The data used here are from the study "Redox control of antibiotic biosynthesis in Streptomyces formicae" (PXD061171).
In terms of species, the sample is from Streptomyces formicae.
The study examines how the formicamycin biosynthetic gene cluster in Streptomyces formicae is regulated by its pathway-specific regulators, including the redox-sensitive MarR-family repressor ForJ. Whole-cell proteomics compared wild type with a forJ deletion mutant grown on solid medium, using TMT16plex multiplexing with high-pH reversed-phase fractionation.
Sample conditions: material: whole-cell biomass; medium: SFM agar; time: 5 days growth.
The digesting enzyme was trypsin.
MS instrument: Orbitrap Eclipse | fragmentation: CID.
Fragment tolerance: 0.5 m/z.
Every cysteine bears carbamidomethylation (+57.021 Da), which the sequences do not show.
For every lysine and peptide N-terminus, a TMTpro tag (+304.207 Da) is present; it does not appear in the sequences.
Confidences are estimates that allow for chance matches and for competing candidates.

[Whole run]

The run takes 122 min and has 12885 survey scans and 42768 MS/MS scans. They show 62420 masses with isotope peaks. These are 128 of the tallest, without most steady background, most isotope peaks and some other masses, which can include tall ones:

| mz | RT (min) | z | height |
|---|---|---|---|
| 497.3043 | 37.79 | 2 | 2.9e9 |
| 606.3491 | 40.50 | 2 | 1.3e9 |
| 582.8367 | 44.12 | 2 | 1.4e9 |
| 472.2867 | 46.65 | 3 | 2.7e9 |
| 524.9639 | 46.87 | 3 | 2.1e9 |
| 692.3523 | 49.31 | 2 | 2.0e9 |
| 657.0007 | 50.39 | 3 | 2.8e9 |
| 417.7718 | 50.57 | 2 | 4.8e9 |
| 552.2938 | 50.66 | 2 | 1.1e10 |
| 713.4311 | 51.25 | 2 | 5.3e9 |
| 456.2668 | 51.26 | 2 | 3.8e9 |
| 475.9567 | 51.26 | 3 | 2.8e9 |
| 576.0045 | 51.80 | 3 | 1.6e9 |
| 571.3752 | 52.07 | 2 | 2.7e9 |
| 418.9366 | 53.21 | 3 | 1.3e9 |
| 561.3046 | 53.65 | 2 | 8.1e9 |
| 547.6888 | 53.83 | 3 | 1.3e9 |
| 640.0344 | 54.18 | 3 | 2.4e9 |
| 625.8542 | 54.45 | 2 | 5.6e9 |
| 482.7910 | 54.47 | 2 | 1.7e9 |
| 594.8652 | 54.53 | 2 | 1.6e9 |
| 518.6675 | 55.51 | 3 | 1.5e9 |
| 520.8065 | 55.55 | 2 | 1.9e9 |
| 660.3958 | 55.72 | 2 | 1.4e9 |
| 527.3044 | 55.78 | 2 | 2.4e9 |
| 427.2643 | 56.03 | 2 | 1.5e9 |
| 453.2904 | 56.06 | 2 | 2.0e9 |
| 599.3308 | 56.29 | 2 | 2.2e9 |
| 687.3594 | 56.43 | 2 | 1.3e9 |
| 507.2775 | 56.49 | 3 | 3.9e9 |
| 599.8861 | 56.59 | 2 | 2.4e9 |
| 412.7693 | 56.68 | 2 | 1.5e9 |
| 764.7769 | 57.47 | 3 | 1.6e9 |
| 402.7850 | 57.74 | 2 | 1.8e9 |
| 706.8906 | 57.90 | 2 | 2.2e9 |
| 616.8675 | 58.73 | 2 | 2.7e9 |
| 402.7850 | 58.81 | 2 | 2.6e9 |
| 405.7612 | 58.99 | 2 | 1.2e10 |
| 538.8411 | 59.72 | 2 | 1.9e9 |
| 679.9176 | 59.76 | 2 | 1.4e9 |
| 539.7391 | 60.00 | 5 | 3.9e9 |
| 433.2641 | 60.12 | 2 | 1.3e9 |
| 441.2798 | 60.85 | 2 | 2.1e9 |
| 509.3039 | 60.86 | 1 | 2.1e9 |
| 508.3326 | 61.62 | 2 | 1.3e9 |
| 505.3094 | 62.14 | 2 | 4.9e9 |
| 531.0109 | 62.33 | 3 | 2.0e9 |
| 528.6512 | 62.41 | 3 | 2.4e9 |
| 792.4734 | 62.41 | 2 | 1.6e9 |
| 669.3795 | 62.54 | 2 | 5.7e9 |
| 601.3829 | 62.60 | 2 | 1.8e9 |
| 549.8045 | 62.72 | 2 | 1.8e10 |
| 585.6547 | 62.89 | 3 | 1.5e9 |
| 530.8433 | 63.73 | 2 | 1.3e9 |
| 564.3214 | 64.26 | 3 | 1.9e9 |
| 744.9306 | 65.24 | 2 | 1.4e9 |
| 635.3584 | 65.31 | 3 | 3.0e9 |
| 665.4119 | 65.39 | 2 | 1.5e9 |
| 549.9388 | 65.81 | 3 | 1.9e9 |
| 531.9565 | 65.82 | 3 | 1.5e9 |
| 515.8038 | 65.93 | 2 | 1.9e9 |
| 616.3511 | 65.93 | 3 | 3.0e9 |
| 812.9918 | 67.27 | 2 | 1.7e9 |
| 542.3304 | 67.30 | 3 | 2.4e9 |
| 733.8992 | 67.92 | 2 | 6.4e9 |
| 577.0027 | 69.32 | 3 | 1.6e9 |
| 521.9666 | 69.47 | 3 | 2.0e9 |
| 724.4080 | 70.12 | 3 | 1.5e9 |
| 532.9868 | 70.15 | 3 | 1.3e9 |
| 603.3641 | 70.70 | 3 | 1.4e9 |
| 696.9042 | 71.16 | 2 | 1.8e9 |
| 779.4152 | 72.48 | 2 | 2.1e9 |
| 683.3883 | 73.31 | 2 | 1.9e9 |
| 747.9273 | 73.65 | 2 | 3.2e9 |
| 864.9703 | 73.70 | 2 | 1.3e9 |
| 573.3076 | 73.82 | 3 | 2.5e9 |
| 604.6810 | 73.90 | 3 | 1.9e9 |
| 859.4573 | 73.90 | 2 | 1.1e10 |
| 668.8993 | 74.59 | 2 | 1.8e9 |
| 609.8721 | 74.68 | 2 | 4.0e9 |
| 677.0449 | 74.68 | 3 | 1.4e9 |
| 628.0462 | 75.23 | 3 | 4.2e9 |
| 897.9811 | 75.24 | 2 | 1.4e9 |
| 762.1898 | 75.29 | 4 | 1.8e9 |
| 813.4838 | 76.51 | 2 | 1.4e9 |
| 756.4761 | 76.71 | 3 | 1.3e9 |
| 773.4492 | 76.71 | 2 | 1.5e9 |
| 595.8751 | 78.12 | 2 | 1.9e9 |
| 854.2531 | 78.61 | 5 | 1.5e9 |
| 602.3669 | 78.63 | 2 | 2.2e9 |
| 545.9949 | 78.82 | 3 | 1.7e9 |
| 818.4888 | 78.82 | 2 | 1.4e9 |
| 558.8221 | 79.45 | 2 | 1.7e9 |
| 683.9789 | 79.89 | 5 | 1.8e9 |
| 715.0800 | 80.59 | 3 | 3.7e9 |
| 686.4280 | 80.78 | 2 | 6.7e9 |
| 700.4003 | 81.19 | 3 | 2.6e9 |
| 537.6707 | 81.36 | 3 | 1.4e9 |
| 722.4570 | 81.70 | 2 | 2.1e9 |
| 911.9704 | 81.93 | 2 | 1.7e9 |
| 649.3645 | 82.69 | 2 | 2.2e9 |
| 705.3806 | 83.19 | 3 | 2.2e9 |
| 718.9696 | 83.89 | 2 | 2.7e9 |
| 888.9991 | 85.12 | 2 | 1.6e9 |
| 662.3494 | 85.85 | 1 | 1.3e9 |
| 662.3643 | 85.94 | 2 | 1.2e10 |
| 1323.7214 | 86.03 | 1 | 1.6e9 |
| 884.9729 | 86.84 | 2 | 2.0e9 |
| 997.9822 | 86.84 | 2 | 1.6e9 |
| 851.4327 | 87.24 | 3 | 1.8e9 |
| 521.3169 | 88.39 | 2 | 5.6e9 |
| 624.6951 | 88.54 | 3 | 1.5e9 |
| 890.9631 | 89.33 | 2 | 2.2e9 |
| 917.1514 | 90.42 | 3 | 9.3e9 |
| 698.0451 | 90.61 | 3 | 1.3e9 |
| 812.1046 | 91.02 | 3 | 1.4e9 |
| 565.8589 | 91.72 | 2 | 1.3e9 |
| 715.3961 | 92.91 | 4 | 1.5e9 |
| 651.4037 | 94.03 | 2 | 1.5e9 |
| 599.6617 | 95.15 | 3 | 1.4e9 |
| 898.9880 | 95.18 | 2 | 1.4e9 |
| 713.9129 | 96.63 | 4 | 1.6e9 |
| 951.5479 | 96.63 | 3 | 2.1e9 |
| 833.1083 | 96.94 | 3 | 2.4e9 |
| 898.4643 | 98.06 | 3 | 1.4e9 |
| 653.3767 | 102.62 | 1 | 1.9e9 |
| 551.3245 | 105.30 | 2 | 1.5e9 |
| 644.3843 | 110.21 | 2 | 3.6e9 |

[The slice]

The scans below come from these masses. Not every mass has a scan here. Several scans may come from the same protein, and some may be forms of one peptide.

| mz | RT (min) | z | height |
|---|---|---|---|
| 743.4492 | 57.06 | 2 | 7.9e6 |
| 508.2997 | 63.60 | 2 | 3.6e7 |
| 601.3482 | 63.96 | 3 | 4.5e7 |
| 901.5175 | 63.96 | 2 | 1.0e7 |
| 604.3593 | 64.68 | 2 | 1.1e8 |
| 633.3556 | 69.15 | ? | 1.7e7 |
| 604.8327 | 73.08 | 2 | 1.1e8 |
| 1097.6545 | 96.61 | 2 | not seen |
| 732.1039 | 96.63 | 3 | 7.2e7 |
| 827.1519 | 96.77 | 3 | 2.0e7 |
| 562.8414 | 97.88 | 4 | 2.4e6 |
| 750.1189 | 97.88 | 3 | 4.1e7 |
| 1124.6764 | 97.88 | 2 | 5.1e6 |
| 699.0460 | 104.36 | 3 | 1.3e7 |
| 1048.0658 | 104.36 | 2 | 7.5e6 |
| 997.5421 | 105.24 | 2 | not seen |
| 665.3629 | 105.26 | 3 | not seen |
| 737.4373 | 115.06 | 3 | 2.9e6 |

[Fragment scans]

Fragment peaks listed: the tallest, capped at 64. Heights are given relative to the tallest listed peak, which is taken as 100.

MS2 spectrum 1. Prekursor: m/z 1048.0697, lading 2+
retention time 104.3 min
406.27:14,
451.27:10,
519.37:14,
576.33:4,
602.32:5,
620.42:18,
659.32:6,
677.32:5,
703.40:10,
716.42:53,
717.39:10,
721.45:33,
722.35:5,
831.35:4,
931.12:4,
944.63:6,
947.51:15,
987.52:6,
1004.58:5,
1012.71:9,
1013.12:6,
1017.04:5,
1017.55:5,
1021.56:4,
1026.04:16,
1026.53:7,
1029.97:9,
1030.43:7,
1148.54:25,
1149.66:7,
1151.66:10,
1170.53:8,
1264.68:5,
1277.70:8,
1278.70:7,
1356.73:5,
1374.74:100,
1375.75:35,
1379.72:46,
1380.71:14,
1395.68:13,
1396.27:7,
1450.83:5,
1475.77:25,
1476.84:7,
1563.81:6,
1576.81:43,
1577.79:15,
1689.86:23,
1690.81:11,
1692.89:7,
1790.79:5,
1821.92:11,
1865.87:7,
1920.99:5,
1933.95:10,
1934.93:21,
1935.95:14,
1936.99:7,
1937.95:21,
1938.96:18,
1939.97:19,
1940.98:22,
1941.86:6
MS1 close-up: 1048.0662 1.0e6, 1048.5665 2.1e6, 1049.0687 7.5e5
Annotated peaks: 716.42 y6+, 831.35 y7+ +D, 944.63 y8+ +L, 1148.54 y10+ +GF, 1277.70 y11+ +E, 1374.74 y12+ +P, 1475.77 y13+ +T, 1576.81 y14+ +T, 1689.86 y15+ +I, 406.27 b1+ +T, 519.37 b2+ +I, 620.42 b3+ +T, 721.45 b4+ +T, 947.51 b6+ +PE, 1004.58 b7+ +G, 1151.66 b8+ +F, 1264.68 b9+ +L, 1379.72 b10+ +D, 1450.83 b11+ +A, 1563.81 b12+ +L, 1692.89 b13+ +E, 1821.92 b14+ +E, 1920.99 b15+ +V, 1356.73 y12-H2O+, 602.32 b3-H2O+, 703.40 b4-H2O+, 987.52 b7-NH3+, 717.39 y6+ isotope, 722.35 b4+ isotope, 1149.66 y10+ isotope, 1278.70 y11+ isotope, 1375.75 y12+ isotope, 1380.71 b10+ isotope, 1476.84 y13+ isotope, 1577.79 y14+ isotope, 1690.81 y15+ isotope
Proposed peptide: TITTPEGFLDALEEVR
Match confidence: very strong, 99%
Not ruled out: none found

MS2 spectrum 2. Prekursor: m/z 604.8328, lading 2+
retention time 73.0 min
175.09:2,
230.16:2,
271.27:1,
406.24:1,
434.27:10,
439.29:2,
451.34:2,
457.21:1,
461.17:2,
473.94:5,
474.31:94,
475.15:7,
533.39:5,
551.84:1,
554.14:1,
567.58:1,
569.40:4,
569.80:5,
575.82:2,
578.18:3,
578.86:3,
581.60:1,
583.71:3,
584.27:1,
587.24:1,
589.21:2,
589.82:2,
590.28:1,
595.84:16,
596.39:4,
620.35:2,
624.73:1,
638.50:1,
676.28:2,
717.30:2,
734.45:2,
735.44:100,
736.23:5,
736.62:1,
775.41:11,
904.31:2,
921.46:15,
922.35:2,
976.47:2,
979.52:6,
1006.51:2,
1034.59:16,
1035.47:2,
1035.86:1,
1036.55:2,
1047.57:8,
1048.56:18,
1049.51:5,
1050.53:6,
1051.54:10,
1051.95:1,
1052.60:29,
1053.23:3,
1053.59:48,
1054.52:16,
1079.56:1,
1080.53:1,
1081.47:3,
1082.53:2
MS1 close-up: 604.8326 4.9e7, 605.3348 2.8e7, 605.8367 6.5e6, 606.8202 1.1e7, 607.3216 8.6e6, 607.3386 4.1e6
Annotated peaks: 175.09 y1+ +R, 474.31 y3+ +WI, 676.28 y5+ +SD, 775.41 y6+ +V, 434.27 b1+ +E, 533.39 b2+ +V, 620.35 b3+ +S, 735.44 b4+ +D, 921.46 b5+ +W, 1034.59 b6+ +I, 595.84 parent-H2O++, 475.15 y3+ isotope, 922.35 b5+ isotope, 1035.47 b6+ isotope
Proposed peptide: EVSDWIR
Match confidence: weak, 50%
Not ruled out: EVSDWLR (weak, 50%)
The I/L forms fit the peaks equally well.

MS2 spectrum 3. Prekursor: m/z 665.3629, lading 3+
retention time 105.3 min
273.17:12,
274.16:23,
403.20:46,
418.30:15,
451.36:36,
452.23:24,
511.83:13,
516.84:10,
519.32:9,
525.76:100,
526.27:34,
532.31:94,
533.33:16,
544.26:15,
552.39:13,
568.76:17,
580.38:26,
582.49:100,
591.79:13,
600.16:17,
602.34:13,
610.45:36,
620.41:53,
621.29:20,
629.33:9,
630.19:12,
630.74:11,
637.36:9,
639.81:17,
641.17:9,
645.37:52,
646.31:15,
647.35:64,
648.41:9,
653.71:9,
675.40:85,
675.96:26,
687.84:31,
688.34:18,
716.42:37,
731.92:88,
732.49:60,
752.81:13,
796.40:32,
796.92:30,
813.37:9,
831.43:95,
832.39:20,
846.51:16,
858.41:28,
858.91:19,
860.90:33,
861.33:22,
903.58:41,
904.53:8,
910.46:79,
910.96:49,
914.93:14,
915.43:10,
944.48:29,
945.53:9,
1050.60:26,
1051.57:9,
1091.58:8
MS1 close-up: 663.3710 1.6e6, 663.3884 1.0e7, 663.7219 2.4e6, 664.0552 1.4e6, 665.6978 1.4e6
Relative to scan 1, the neutral mass is about 101.06 Da lighter. The peaks in common include that scan's y6+, y7+ and y8+. Moved by the same mass: scan 1's b2+ to 418.30 (b1+ here), b3+ to 519.32 (b2+ here), b4+ to 620.41 (b3+ here), b6+ to 846.51 (b5+ here), b7+ to 903.58 (b6+ here).
Annotated peaks: 274.16 y2+ +VR, 403.20 y3+ +E, 532.31 y4+ +E, 645.37 y5+ +L, 716.42 y6+ +A, 831.43 y7+ +D, 944.48 y8+ +L, 1091.58 y9+ +F, 687.84 y12++ +PEG, 418.30 b1+ +I, 519.32 b2+ +T, 620.41 b3+ +T, 846.51 b5+ +PE, 903.58 b6+ +G, 1050.60 b7+ +F, 525.76 b7++, 582.49 b8++ +L, 675.40 b10++ +DA, 731.92 b11++ +L, 796.40 b12++ +E, 860.90 b13++ +E, 910.46 b14++ +V, 516.84 b7-H2O++, 639.81 b9++ or y11++, 533.33 y4+ isotope, 621.29 b3+ isotope, 646.31 y5+ isotope, 832.39 y7+ isotope, 904.53 b6+ isotope, 945.53 y8+ isotope, 1051.57 b7+ isotope
Proposed peptide: ITTPEGFLDALEEVR
Match confidence: very strong, 99%
Not ruled out: none found

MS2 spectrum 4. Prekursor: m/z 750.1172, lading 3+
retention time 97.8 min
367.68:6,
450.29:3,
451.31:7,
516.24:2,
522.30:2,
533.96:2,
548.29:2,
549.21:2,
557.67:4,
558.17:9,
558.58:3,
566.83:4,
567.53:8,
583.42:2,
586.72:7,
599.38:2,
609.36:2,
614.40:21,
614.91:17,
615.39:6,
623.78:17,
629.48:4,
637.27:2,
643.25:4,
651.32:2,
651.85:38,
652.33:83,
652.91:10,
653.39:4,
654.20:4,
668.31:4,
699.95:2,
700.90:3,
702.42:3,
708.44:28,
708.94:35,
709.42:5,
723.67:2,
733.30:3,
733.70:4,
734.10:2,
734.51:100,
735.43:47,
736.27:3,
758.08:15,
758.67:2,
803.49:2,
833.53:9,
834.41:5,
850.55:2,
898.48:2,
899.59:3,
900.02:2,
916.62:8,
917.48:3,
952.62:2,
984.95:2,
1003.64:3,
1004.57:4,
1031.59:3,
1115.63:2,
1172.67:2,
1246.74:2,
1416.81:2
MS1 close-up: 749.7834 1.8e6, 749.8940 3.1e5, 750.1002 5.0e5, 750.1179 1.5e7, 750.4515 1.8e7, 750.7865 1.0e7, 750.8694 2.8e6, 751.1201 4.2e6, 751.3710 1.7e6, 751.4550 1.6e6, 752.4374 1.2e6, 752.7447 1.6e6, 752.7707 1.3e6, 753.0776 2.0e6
Annotated peaks: 451.31 y1+ +K, 734.51 y4+ +PDA, 833.53 y5+ +V, 1003.64 y7+ +GL, 609.36 y9++ +TL, 723.67 y11++ +ID, 702.42 b4+, 916.62 b6+ +TI, 1031.59 b7+ +D, 566.83 b8++ +T, 623.78 b9++ +L, 652.33 b10++ +G, 708.44 b11++ +L, 758.08 b12++ +V, 614.40 b9-H2O++, 735.43 y4+ isotope, 834.41 y5+ isotope, 917.48 b6+ isotope
Proposed peptide: GINLTIDTLGLVPDAK
Match confidence: very strong, 99%
Not ruled out: none found

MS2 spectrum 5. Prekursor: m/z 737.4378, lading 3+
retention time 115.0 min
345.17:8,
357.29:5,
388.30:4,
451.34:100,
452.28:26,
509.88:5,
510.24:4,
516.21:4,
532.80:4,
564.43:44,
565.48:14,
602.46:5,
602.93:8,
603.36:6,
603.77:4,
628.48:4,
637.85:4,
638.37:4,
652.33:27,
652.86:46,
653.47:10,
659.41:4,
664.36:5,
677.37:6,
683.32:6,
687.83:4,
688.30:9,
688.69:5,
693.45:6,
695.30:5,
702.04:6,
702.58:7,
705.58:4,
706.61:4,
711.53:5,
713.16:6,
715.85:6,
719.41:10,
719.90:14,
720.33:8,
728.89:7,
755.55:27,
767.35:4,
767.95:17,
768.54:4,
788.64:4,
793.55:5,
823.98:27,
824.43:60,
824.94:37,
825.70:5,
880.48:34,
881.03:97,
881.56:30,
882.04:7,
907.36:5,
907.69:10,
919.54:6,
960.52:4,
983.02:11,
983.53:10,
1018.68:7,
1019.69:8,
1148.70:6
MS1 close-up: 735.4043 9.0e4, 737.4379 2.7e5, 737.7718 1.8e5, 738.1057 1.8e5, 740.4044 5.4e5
Annotated peaks: 451.34 y1+ +K, 564.43 y2+ +L, 677.37 y3+ +L, 907.69 y5+ +DD, 788.64 b5+, 919.54 b6+ +M, 1018.68 b7+ +V, 509.88 b7++, 602.93 b9++ +EG, 652.86 b10++ +V, 824.43 b13++ +DDL, 880.48 b14++ +L, 602.46 a3+, 452.28 y1+ isotope, 565.48 y2+ isotope
Proposed peptide: VLLSAMVEGVDDLLK
Match confidence: very strong, 99%
Not ruled out: none found

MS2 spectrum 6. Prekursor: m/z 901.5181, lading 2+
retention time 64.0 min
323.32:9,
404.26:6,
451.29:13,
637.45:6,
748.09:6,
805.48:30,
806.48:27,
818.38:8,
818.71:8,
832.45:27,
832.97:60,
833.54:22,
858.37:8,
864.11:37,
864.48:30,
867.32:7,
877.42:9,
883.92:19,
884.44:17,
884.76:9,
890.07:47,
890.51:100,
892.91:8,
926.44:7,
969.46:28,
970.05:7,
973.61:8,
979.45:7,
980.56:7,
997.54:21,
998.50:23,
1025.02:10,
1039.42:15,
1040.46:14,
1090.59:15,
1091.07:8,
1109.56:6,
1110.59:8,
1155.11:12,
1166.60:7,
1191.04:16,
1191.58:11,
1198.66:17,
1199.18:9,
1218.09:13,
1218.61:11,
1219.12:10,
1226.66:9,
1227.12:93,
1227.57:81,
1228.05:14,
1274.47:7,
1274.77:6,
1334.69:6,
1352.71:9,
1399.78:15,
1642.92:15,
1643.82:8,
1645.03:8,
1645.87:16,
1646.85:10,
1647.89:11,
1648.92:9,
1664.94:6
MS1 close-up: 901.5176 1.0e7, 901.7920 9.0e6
Annotated peaks: 451.29 y1+ +K, 637.45 y3+ +SV, 805.48 y5+ +PA, 1110.59 y8+ +FSA, 404.26 b1+ +V, 926.44 b6+, 997.54 b7+ +A, 858.37 y6-H2O+, 979.45 b7-H2O+, 1334.69 b11-NH3+
Proposed peptide: VSNSFSAPASVK
Match confidence: strong, 90%
Not ruled out: none found

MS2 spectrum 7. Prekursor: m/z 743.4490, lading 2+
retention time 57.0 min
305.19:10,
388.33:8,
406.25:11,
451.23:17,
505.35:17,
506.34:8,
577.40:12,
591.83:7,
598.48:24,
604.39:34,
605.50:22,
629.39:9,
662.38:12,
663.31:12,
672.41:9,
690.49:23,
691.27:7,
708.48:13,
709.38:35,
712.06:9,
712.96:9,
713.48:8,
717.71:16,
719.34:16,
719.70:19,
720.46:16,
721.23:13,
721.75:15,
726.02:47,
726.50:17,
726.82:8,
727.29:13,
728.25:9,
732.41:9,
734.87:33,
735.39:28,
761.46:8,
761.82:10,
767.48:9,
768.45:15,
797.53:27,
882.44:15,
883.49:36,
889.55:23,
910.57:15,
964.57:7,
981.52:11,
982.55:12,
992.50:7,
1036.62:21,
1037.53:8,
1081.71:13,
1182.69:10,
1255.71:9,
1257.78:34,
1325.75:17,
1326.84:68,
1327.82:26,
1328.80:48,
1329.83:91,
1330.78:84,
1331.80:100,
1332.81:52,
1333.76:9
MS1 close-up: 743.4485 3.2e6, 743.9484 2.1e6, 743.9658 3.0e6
Annotated peaks: 451.23 y1+ +K, 662.38 y4+ +PGG, 719.34 y5+ +G, 882.44 y6+ +Y, 981.52 y7+ +V, 406.25 b1+ +T, 505.35 b2+ +V, 604.39 b3+ +V, 767.48 b4+ +Y, 964.57 y7-NH3+, 734.87 parent-H2O++
Proposed peptide: TVVYGPGGK
Match confidence: strong, 85%
Not ruled out: none found

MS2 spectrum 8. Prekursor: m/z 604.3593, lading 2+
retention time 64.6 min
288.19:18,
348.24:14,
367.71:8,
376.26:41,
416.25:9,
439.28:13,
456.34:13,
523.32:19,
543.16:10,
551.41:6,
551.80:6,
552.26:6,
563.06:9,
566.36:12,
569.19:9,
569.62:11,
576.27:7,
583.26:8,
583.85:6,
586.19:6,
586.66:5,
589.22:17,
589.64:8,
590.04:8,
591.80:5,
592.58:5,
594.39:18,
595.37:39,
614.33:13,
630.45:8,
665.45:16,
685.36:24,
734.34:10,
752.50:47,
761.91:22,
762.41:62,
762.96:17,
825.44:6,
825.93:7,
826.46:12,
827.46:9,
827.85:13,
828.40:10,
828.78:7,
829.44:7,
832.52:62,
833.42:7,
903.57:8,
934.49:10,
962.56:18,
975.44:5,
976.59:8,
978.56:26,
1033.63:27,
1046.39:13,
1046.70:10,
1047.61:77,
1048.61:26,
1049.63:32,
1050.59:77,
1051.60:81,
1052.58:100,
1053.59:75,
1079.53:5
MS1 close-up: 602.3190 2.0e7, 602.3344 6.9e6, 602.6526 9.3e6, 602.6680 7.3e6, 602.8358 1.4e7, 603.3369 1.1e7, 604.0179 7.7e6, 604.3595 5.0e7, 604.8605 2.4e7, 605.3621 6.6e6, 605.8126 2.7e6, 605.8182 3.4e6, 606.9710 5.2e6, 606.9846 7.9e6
Annotated peaks: 456.34 y4+, 614.33 y6+ +AS, 685.36 y7+ +A, 832.52 y8+ +F, 376.26 b1+ +A, 523.32 b2+ +F, 594.39 b3+ +A, 665.45 b4+ +A, 752.50 b5+ +S, 962.56 b7+ +PL, 1033.63 b8+ +A, 439.28 y4-NH3+, 576.27 b3-H2O+, 348.24 a1+, 566.36 a3+, 595.37 parent-H2O++, 833.42 y8+ isotope
Proposed peptide: AFAASPLAR
Match confidence: very strong, 99%
Not ruled out: none found

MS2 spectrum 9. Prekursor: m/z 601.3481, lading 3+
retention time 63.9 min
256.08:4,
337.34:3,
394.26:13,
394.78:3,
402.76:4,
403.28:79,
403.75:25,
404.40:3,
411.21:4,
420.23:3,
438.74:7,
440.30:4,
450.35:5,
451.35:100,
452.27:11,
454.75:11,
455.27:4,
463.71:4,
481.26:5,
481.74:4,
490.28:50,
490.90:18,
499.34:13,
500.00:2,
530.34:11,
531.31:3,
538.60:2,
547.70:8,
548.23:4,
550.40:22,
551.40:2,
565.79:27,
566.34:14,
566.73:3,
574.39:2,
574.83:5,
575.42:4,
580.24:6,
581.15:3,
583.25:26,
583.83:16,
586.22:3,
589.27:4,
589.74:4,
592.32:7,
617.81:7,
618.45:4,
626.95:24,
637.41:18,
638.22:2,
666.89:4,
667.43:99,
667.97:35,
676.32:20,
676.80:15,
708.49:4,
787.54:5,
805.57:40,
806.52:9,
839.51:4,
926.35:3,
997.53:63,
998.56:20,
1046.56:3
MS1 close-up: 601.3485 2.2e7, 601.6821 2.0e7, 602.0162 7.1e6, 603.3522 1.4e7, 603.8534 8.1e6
Same neutral mass as scan 6, at another charge and at about the same time. The peaks in common include that scan's b7+, y1+, y3+ and y5+.
Annotated peaks: 451.35 y1+ +K, 550.40 y2+ +V, 637.41 y3+ +S, 708.49 y4+ +A, 805.57 y5+ +P, 403.28 y5++, 438.74 y6++ +A, 839.51 b5+, 997.53 b7+ +SA, 499.34 b7++, 583.25 b9++ +PA, 626.95 b10++ +S, 676.32 b11++ +V, 787.54 y5-H2O+, 454.75 b6-H2O++, 490.28 b7-H2O++, 667.43 b11-H2O++, 452.27 y1+ isotope, 551.40 y2+ isotope, 638.22 y3+ isotope, 806.52 y5+ isotope, 998.56 b7+ isotope
Proposed peptide: VSNSFSAPASVK
Match confidence: very strong, 99%
Not ruled out: none found

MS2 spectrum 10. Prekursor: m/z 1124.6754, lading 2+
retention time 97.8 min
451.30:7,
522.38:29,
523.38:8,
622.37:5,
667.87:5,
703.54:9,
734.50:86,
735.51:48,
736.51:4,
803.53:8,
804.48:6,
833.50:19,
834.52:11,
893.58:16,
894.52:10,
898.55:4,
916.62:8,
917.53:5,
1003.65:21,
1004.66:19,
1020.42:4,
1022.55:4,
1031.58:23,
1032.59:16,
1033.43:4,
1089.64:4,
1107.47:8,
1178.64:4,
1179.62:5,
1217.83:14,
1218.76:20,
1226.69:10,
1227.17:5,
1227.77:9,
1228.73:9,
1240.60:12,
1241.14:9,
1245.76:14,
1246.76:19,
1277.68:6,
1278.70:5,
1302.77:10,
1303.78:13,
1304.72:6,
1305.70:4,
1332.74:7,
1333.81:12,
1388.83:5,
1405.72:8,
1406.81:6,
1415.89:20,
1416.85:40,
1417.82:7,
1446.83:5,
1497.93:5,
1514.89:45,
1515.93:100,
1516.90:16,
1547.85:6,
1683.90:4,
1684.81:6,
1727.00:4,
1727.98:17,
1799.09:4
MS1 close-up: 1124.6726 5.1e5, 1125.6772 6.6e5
Same neutral mass as scan 4, in a different charge state and at about the same time. Recurring here: that scan's b6+, b7+, y1+, y4+, y5+ and y7+.
Annotated peaks: 451.30 y1+ +K, 522.38 y2+ +A, 734.50 y4+ +PD, 833.50 y5+ +V, 1003.65 y7+ +GL, 1217.83 y9+ +TL, 1332.74 y10+ +D, 803.53 b5+, 916.62 b6+ +I, 1031.58 b7+ +D, 1245.76 b9+ +TL, 1302.77 b10+ +G, 1415.89 b11+ +L, 1514.89 b12+ +V, 1727.00 b14+ +PD, 898.55 b6-H2O+, 1497.93 b12-NH3+, 523.38 y2+ isotope, 735.51 y4+ isotope, 834.52 y5+ isotope, 917.53 b6+ isotope, 1032.59 b7+ isotope
Proposed peptide: GINLTIDTLGLVPDAK
Match confidence: very strong, 99%
Not ruled out: none found

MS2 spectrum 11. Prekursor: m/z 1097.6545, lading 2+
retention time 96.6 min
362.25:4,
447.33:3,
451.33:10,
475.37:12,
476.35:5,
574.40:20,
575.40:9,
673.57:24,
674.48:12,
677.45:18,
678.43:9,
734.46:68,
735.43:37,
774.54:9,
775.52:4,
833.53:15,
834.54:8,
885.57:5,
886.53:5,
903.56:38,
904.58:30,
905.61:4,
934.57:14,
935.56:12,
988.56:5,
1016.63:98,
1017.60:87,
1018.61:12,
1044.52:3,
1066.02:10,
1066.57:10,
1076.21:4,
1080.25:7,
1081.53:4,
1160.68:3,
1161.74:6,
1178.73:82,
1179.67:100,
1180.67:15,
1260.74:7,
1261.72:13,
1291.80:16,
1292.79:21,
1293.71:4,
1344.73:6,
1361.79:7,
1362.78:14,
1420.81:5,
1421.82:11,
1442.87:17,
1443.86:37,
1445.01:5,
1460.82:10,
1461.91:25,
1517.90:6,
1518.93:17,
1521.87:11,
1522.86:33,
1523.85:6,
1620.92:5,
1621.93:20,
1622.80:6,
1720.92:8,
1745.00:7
Annotated peaks: 451.33 y1+ +K, 677.45 y3+ +PE, 734.46 y4+ +G, 833.53 y5+ +V, 934.57 y6+ +T, 1081.53 y7+ +F, 1178.73 y8+ +P, 1291.80 y9+ +L, 1420.81 y10+ +E, 1521.87 y11+ +T, 1620.92 y12+ +V, 362.25 b1+ +G, 475.37 b2+ +L, 574.40 b3+ +V, 673.57 b4+ +V, 774.54 b5+ +T, 903.56 b6+ +E, 1016.63 b7+ +L, 1260.74 b9+ +PF, 1361.79 b10+ +T, 1460.82 b11+ +V, 1517.90 b12+ +G, 1160.68 y8-H2O+, 1161.74 y8-NH3+, 885.57 b6-H2O+, 1442.87 b11-H2O+, 447.33 a2+, 988.56 a7+, 575.40 b3+ isotope, 674.48 b4+ isotope, 678.43 y3+ isotope, 735.43 y4+ isotope, 775.52 b5+ isotope, 834.54 y5+ isotope
Proposed peptide: GLVVTELPFTVGPEK
Match confidence: very strong, 99%
Not ruled out: none found

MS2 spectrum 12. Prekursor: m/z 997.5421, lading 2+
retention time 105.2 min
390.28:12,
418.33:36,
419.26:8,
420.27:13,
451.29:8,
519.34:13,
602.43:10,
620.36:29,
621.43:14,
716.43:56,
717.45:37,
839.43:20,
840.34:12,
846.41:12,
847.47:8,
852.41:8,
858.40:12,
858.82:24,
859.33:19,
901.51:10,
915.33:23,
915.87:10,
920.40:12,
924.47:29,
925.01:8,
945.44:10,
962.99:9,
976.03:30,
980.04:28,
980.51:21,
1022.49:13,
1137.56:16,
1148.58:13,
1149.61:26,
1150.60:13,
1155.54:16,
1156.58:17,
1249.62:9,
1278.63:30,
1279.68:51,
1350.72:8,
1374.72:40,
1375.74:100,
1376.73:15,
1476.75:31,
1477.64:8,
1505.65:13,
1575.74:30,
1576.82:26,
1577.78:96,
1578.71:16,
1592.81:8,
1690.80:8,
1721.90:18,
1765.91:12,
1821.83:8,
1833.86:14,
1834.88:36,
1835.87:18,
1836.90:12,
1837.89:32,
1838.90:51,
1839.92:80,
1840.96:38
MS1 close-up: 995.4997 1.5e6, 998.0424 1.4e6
Same neutral mass as scan 3, in a different charge state and at about the same time. The peaks in common include scan 3's b1+, b2+, b3+, b5+ and y6+.
Annotated peaks: 716.43 y6+, 1148.58 y10+, 1374.72 y12+ +PE, 1576.82 y14+ +TT, 418.33 b1+ +I, 519.34 b2+ +T, 620.36 b3+ +T, 846.41 b5+ +PE, 1278.63 b9+, 602.43 b3-H2O+, 390.28 a1+, 419.26 b1+ isotope, 621.43 b3+ isotope, 847.47 b5+ isotope
Proposed peptide: ITTPEGFLDALEEVR
Match confidence: moderate, 65%
Not ruled out: none found

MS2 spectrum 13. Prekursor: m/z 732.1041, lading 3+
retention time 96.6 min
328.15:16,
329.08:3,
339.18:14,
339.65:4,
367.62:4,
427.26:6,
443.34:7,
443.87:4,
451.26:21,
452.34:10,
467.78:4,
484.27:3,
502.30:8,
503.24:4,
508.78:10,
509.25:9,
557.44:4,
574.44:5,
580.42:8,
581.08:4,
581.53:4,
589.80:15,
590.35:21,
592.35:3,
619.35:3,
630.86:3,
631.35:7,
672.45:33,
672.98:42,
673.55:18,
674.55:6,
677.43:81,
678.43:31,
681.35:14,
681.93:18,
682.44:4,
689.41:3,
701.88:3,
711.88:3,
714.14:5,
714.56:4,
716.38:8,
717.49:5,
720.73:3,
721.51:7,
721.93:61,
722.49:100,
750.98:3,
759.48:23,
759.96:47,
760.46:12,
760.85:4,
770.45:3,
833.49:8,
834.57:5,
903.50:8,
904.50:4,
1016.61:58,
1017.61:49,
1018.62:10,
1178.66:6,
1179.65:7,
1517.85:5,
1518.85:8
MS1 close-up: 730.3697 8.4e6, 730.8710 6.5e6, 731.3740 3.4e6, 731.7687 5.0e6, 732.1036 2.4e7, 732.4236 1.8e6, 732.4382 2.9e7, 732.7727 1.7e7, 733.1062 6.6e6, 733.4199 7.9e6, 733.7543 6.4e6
Same neutral mass as scan 11, at another charge and at about the same time. The peaks in common include scan 11's b3+, b6+, b7+, b12+, y1+, y3+, y5+ and y8+.
Annotated peaks: 451.26 y1+ +K, 580.42 y2+ +E, 677.43 y3+ +P, 339.18 y3++, 833.49 y5+ +VG, 467.78 y6++ +T, 1178.66 y8+ +PF, 589.80 y8++, 574.44 b3+ +GLV, 903.50 b6+ +VTE, 1016.61 b7+ +L, 508.78 b7++, 557.44 b8++ +P, 630.86 b9++ +F, 681.35 b10++ +T, 1517.85 b12+ +VG, 759.48 b12++, 716.38 y4-H2O+, 701.88 y10-H2O++, 672.45 b10-H2O++, 721.93 b11-H2O++, 678.43 y3+ isotope, 717.49 y4-H2O+ isotope, 834.57 y5+ isotope, 904.50 b6+ isotope
Proposed peptide: GLVVTELPFTVGPEK
Match confidence: very strong, 99%
Not ruled out: none found

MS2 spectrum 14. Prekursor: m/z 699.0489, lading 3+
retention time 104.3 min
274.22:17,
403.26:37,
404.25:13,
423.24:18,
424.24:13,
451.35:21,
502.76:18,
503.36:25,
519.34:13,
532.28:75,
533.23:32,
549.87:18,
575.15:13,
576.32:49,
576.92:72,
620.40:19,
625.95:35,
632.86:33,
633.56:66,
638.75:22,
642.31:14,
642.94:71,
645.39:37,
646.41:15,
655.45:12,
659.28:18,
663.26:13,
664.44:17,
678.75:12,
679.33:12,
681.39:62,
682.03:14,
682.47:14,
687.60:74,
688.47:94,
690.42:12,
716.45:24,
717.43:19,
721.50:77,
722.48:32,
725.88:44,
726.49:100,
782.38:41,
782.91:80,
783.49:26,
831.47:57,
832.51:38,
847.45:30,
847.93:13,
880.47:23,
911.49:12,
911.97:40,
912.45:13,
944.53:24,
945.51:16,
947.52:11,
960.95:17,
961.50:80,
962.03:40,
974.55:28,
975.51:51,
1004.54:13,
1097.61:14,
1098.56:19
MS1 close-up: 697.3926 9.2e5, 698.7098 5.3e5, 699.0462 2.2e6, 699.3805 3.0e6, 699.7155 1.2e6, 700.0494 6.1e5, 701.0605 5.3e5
The same neutral mass as scan 1, in a different charge state and at about the same time. Shared peaks include that scan's b2+, b3+, b4+, b6+, b7+, y6+, y7+ and y8+.
Annotated peaks: 274.22 y2+ +VR, 403.26 y3+ +E, 532.28 y4+ +E, 645.39 y5+ +L, 716.45 y6+ +A, 831.47 y7+ +D, 944.53 y8+ +L, 575.15 y10++ +GF, 519.34 b2+ +TI, 620.40 b3+ +T, 721.50 b4+ +T, 947.52 b6+ +PE, 1004.54 b7+ +G, 576.32 b8++ +F, 632.86 b9++ +L, 690.42 b10++ +D, 725.88 b11++ +A, 782.91 b12++ +L, 847.45 b13++ +E, 911.97 b14++ +E, 961.50 b15++ +V, 681.39 b10-H2O++, 404.25 y3+ isotope, 533.23 y4+ isotope, 646.41 y5+ isotope, 722.48 b4+ isotope, 832.51 y7+ isotope, 945.51 y8+ isotope
Proposed peptide: TITTPEGFLDALEEVR
Match confidence: very strong, 99%
Not ruled out: none found

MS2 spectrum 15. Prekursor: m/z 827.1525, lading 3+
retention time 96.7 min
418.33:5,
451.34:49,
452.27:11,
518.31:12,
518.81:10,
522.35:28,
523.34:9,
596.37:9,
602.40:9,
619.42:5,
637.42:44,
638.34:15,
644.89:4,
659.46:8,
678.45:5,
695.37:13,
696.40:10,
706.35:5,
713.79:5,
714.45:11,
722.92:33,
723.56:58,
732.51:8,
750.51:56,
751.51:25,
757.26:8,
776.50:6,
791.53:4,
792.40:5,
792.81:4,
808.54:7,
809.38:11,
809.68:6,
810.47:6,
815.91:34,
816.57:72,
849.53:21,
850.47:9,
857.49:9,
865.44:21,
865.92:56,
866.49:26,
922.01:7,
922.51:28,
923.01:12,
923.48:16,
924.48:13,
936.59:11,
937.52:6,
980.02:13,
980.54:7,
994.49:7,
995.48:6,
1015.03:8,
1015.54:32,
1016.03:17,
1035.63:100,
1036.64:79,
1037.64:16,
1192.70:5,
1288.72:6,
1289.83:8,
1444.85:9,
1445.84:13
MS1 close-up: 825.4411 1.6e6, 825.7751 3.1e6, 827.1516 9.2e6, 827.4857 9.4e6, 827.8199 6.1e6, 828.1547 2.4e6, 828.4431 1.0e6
Annotated peaks: nothing assigned
Proposed peptide: unknown

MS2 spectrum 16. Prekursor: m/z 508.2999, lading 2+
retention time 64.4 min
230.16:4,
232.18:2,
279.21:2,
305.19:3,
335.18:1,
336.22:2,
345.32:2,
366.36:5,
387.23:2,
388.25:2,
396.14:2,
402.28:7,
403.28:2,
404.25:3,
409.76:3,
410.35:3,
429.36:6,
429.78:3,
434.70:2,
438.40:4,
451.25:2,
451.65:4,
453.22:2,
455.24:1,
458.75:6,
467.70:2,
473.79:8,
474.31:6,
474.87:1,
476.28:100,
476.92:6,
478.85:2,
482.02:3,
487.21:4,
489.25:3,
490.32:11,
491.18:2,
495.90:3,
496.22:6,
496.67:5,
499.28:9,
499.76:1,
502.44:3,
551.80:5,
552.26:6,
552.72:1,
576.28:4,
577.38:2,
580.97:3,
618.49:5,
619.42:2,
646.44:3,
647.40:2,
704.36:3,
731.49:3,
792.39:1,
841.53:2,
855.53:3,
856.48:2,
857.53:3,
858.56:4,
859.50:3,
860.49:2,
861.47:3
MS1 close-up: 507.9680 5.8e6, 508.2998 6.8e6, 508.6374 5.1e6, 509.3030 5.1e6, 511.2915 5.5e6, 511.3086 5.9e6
Annotated peaks: nothing assigned
Proposed peptide: no peptide assigned

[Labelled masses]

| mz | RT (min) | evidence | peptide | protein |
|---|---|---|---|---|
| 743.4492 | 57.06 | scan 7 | TVVYGPGGK | Probable succinyl-diaminopimelate desuccinylase (A0A291Q371) |
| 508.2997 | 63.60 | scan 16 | unlabelled | - |
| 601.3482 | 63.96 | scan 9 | VSNSFSAPASVK | Putative secreted protein (A0A291QIJ2) |
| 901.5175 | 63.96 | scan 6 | VSNSFSAPASVK | Putative secreted protein (A0A291QIJ2) |
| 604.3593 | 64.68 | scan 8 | AFAASPLAR | Probable succinyl-diaminopimelate desuccinylase (A0A291Q371) |
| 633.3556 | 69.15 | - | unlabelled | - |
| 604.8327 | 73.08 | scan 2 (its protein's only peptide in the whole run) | EVSDWIR (I or L uncertain) | Secreted protein (A0A291Q677) (rests on one peptide) |
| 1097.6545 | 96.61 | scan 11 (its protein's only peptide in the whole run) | GLVVTELPFTVGPEK | DNA topoisomerase (ATP-hydrolyzing) (A0A291QGQ2) (rests on one peptide) |
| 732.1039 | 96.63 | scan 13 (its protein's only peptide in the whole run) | GLVVTELPFTVGPEK | DNA topoisomerase (ATP-hydrolyzing) (A0A291QGQ2) (rests on one peptide) |
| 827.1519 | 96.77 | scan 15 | unlabelled | - |
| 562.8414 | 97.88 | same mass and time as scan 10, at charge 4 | GINLTIDTLGLVPDAK | Putative secreted protein (A0A291QIJ2) |
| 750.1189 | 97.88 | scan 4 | GINLTIDTLGLVPDAK | Putative secreted protein (A0A291QIJ2) |
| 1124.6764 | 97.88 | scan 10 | GINLTIDTLGLVPDAK | Putative secreted protein (A0A291QIJ2) |
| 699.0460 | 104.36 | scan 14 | TITTPEGFLDALEEVR | Transcriptional regulator, IclR family (A0A291QIL2) |
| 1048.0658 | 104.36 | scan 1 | TITTPEGFLDALEEVR | Transcriptional regulator, IclR family (A0A291QIL2) |
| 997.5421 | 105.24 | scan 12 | ITTPEGFLDALEEVR (uncertain) | Transcriptional regulator, IclR family (A0A291QIL2), if the peptide is right |
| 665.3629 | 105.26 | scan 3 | ITTPEGFLDALEEVR | Transcriptional regulator, IclR family (A0A291QIL2) |
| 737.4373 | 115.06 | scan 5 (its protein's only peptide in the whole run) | VLLSAMVEGVDDLLK | VOC domain-containing protein (A0A291Q1N5) (rests on one peptide) |

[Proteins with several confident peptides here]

- Scans 1, 3 and 14: 2 peptides of Transcriptional regulator, IclR family (KY5_6612c, A0A291QIL2). These scans cover residues 186-201 of its 271 residues. Scan 12 may belong here too.
- Scans 4, 6, 9 and 10: 2 peptides of Putative secreted protein (KY5_6592c, A0A291QIJ2). These scans cover residues 186-201 and 357-368 of its 431 residues.
- Scans 7 and 8: 2 peptides of Probable succinyl-diaminopimelate desuccinylase (KY5_0940c, A0A291Q371). These scans cover residues 162-170 and 361-369 of its 422 residues.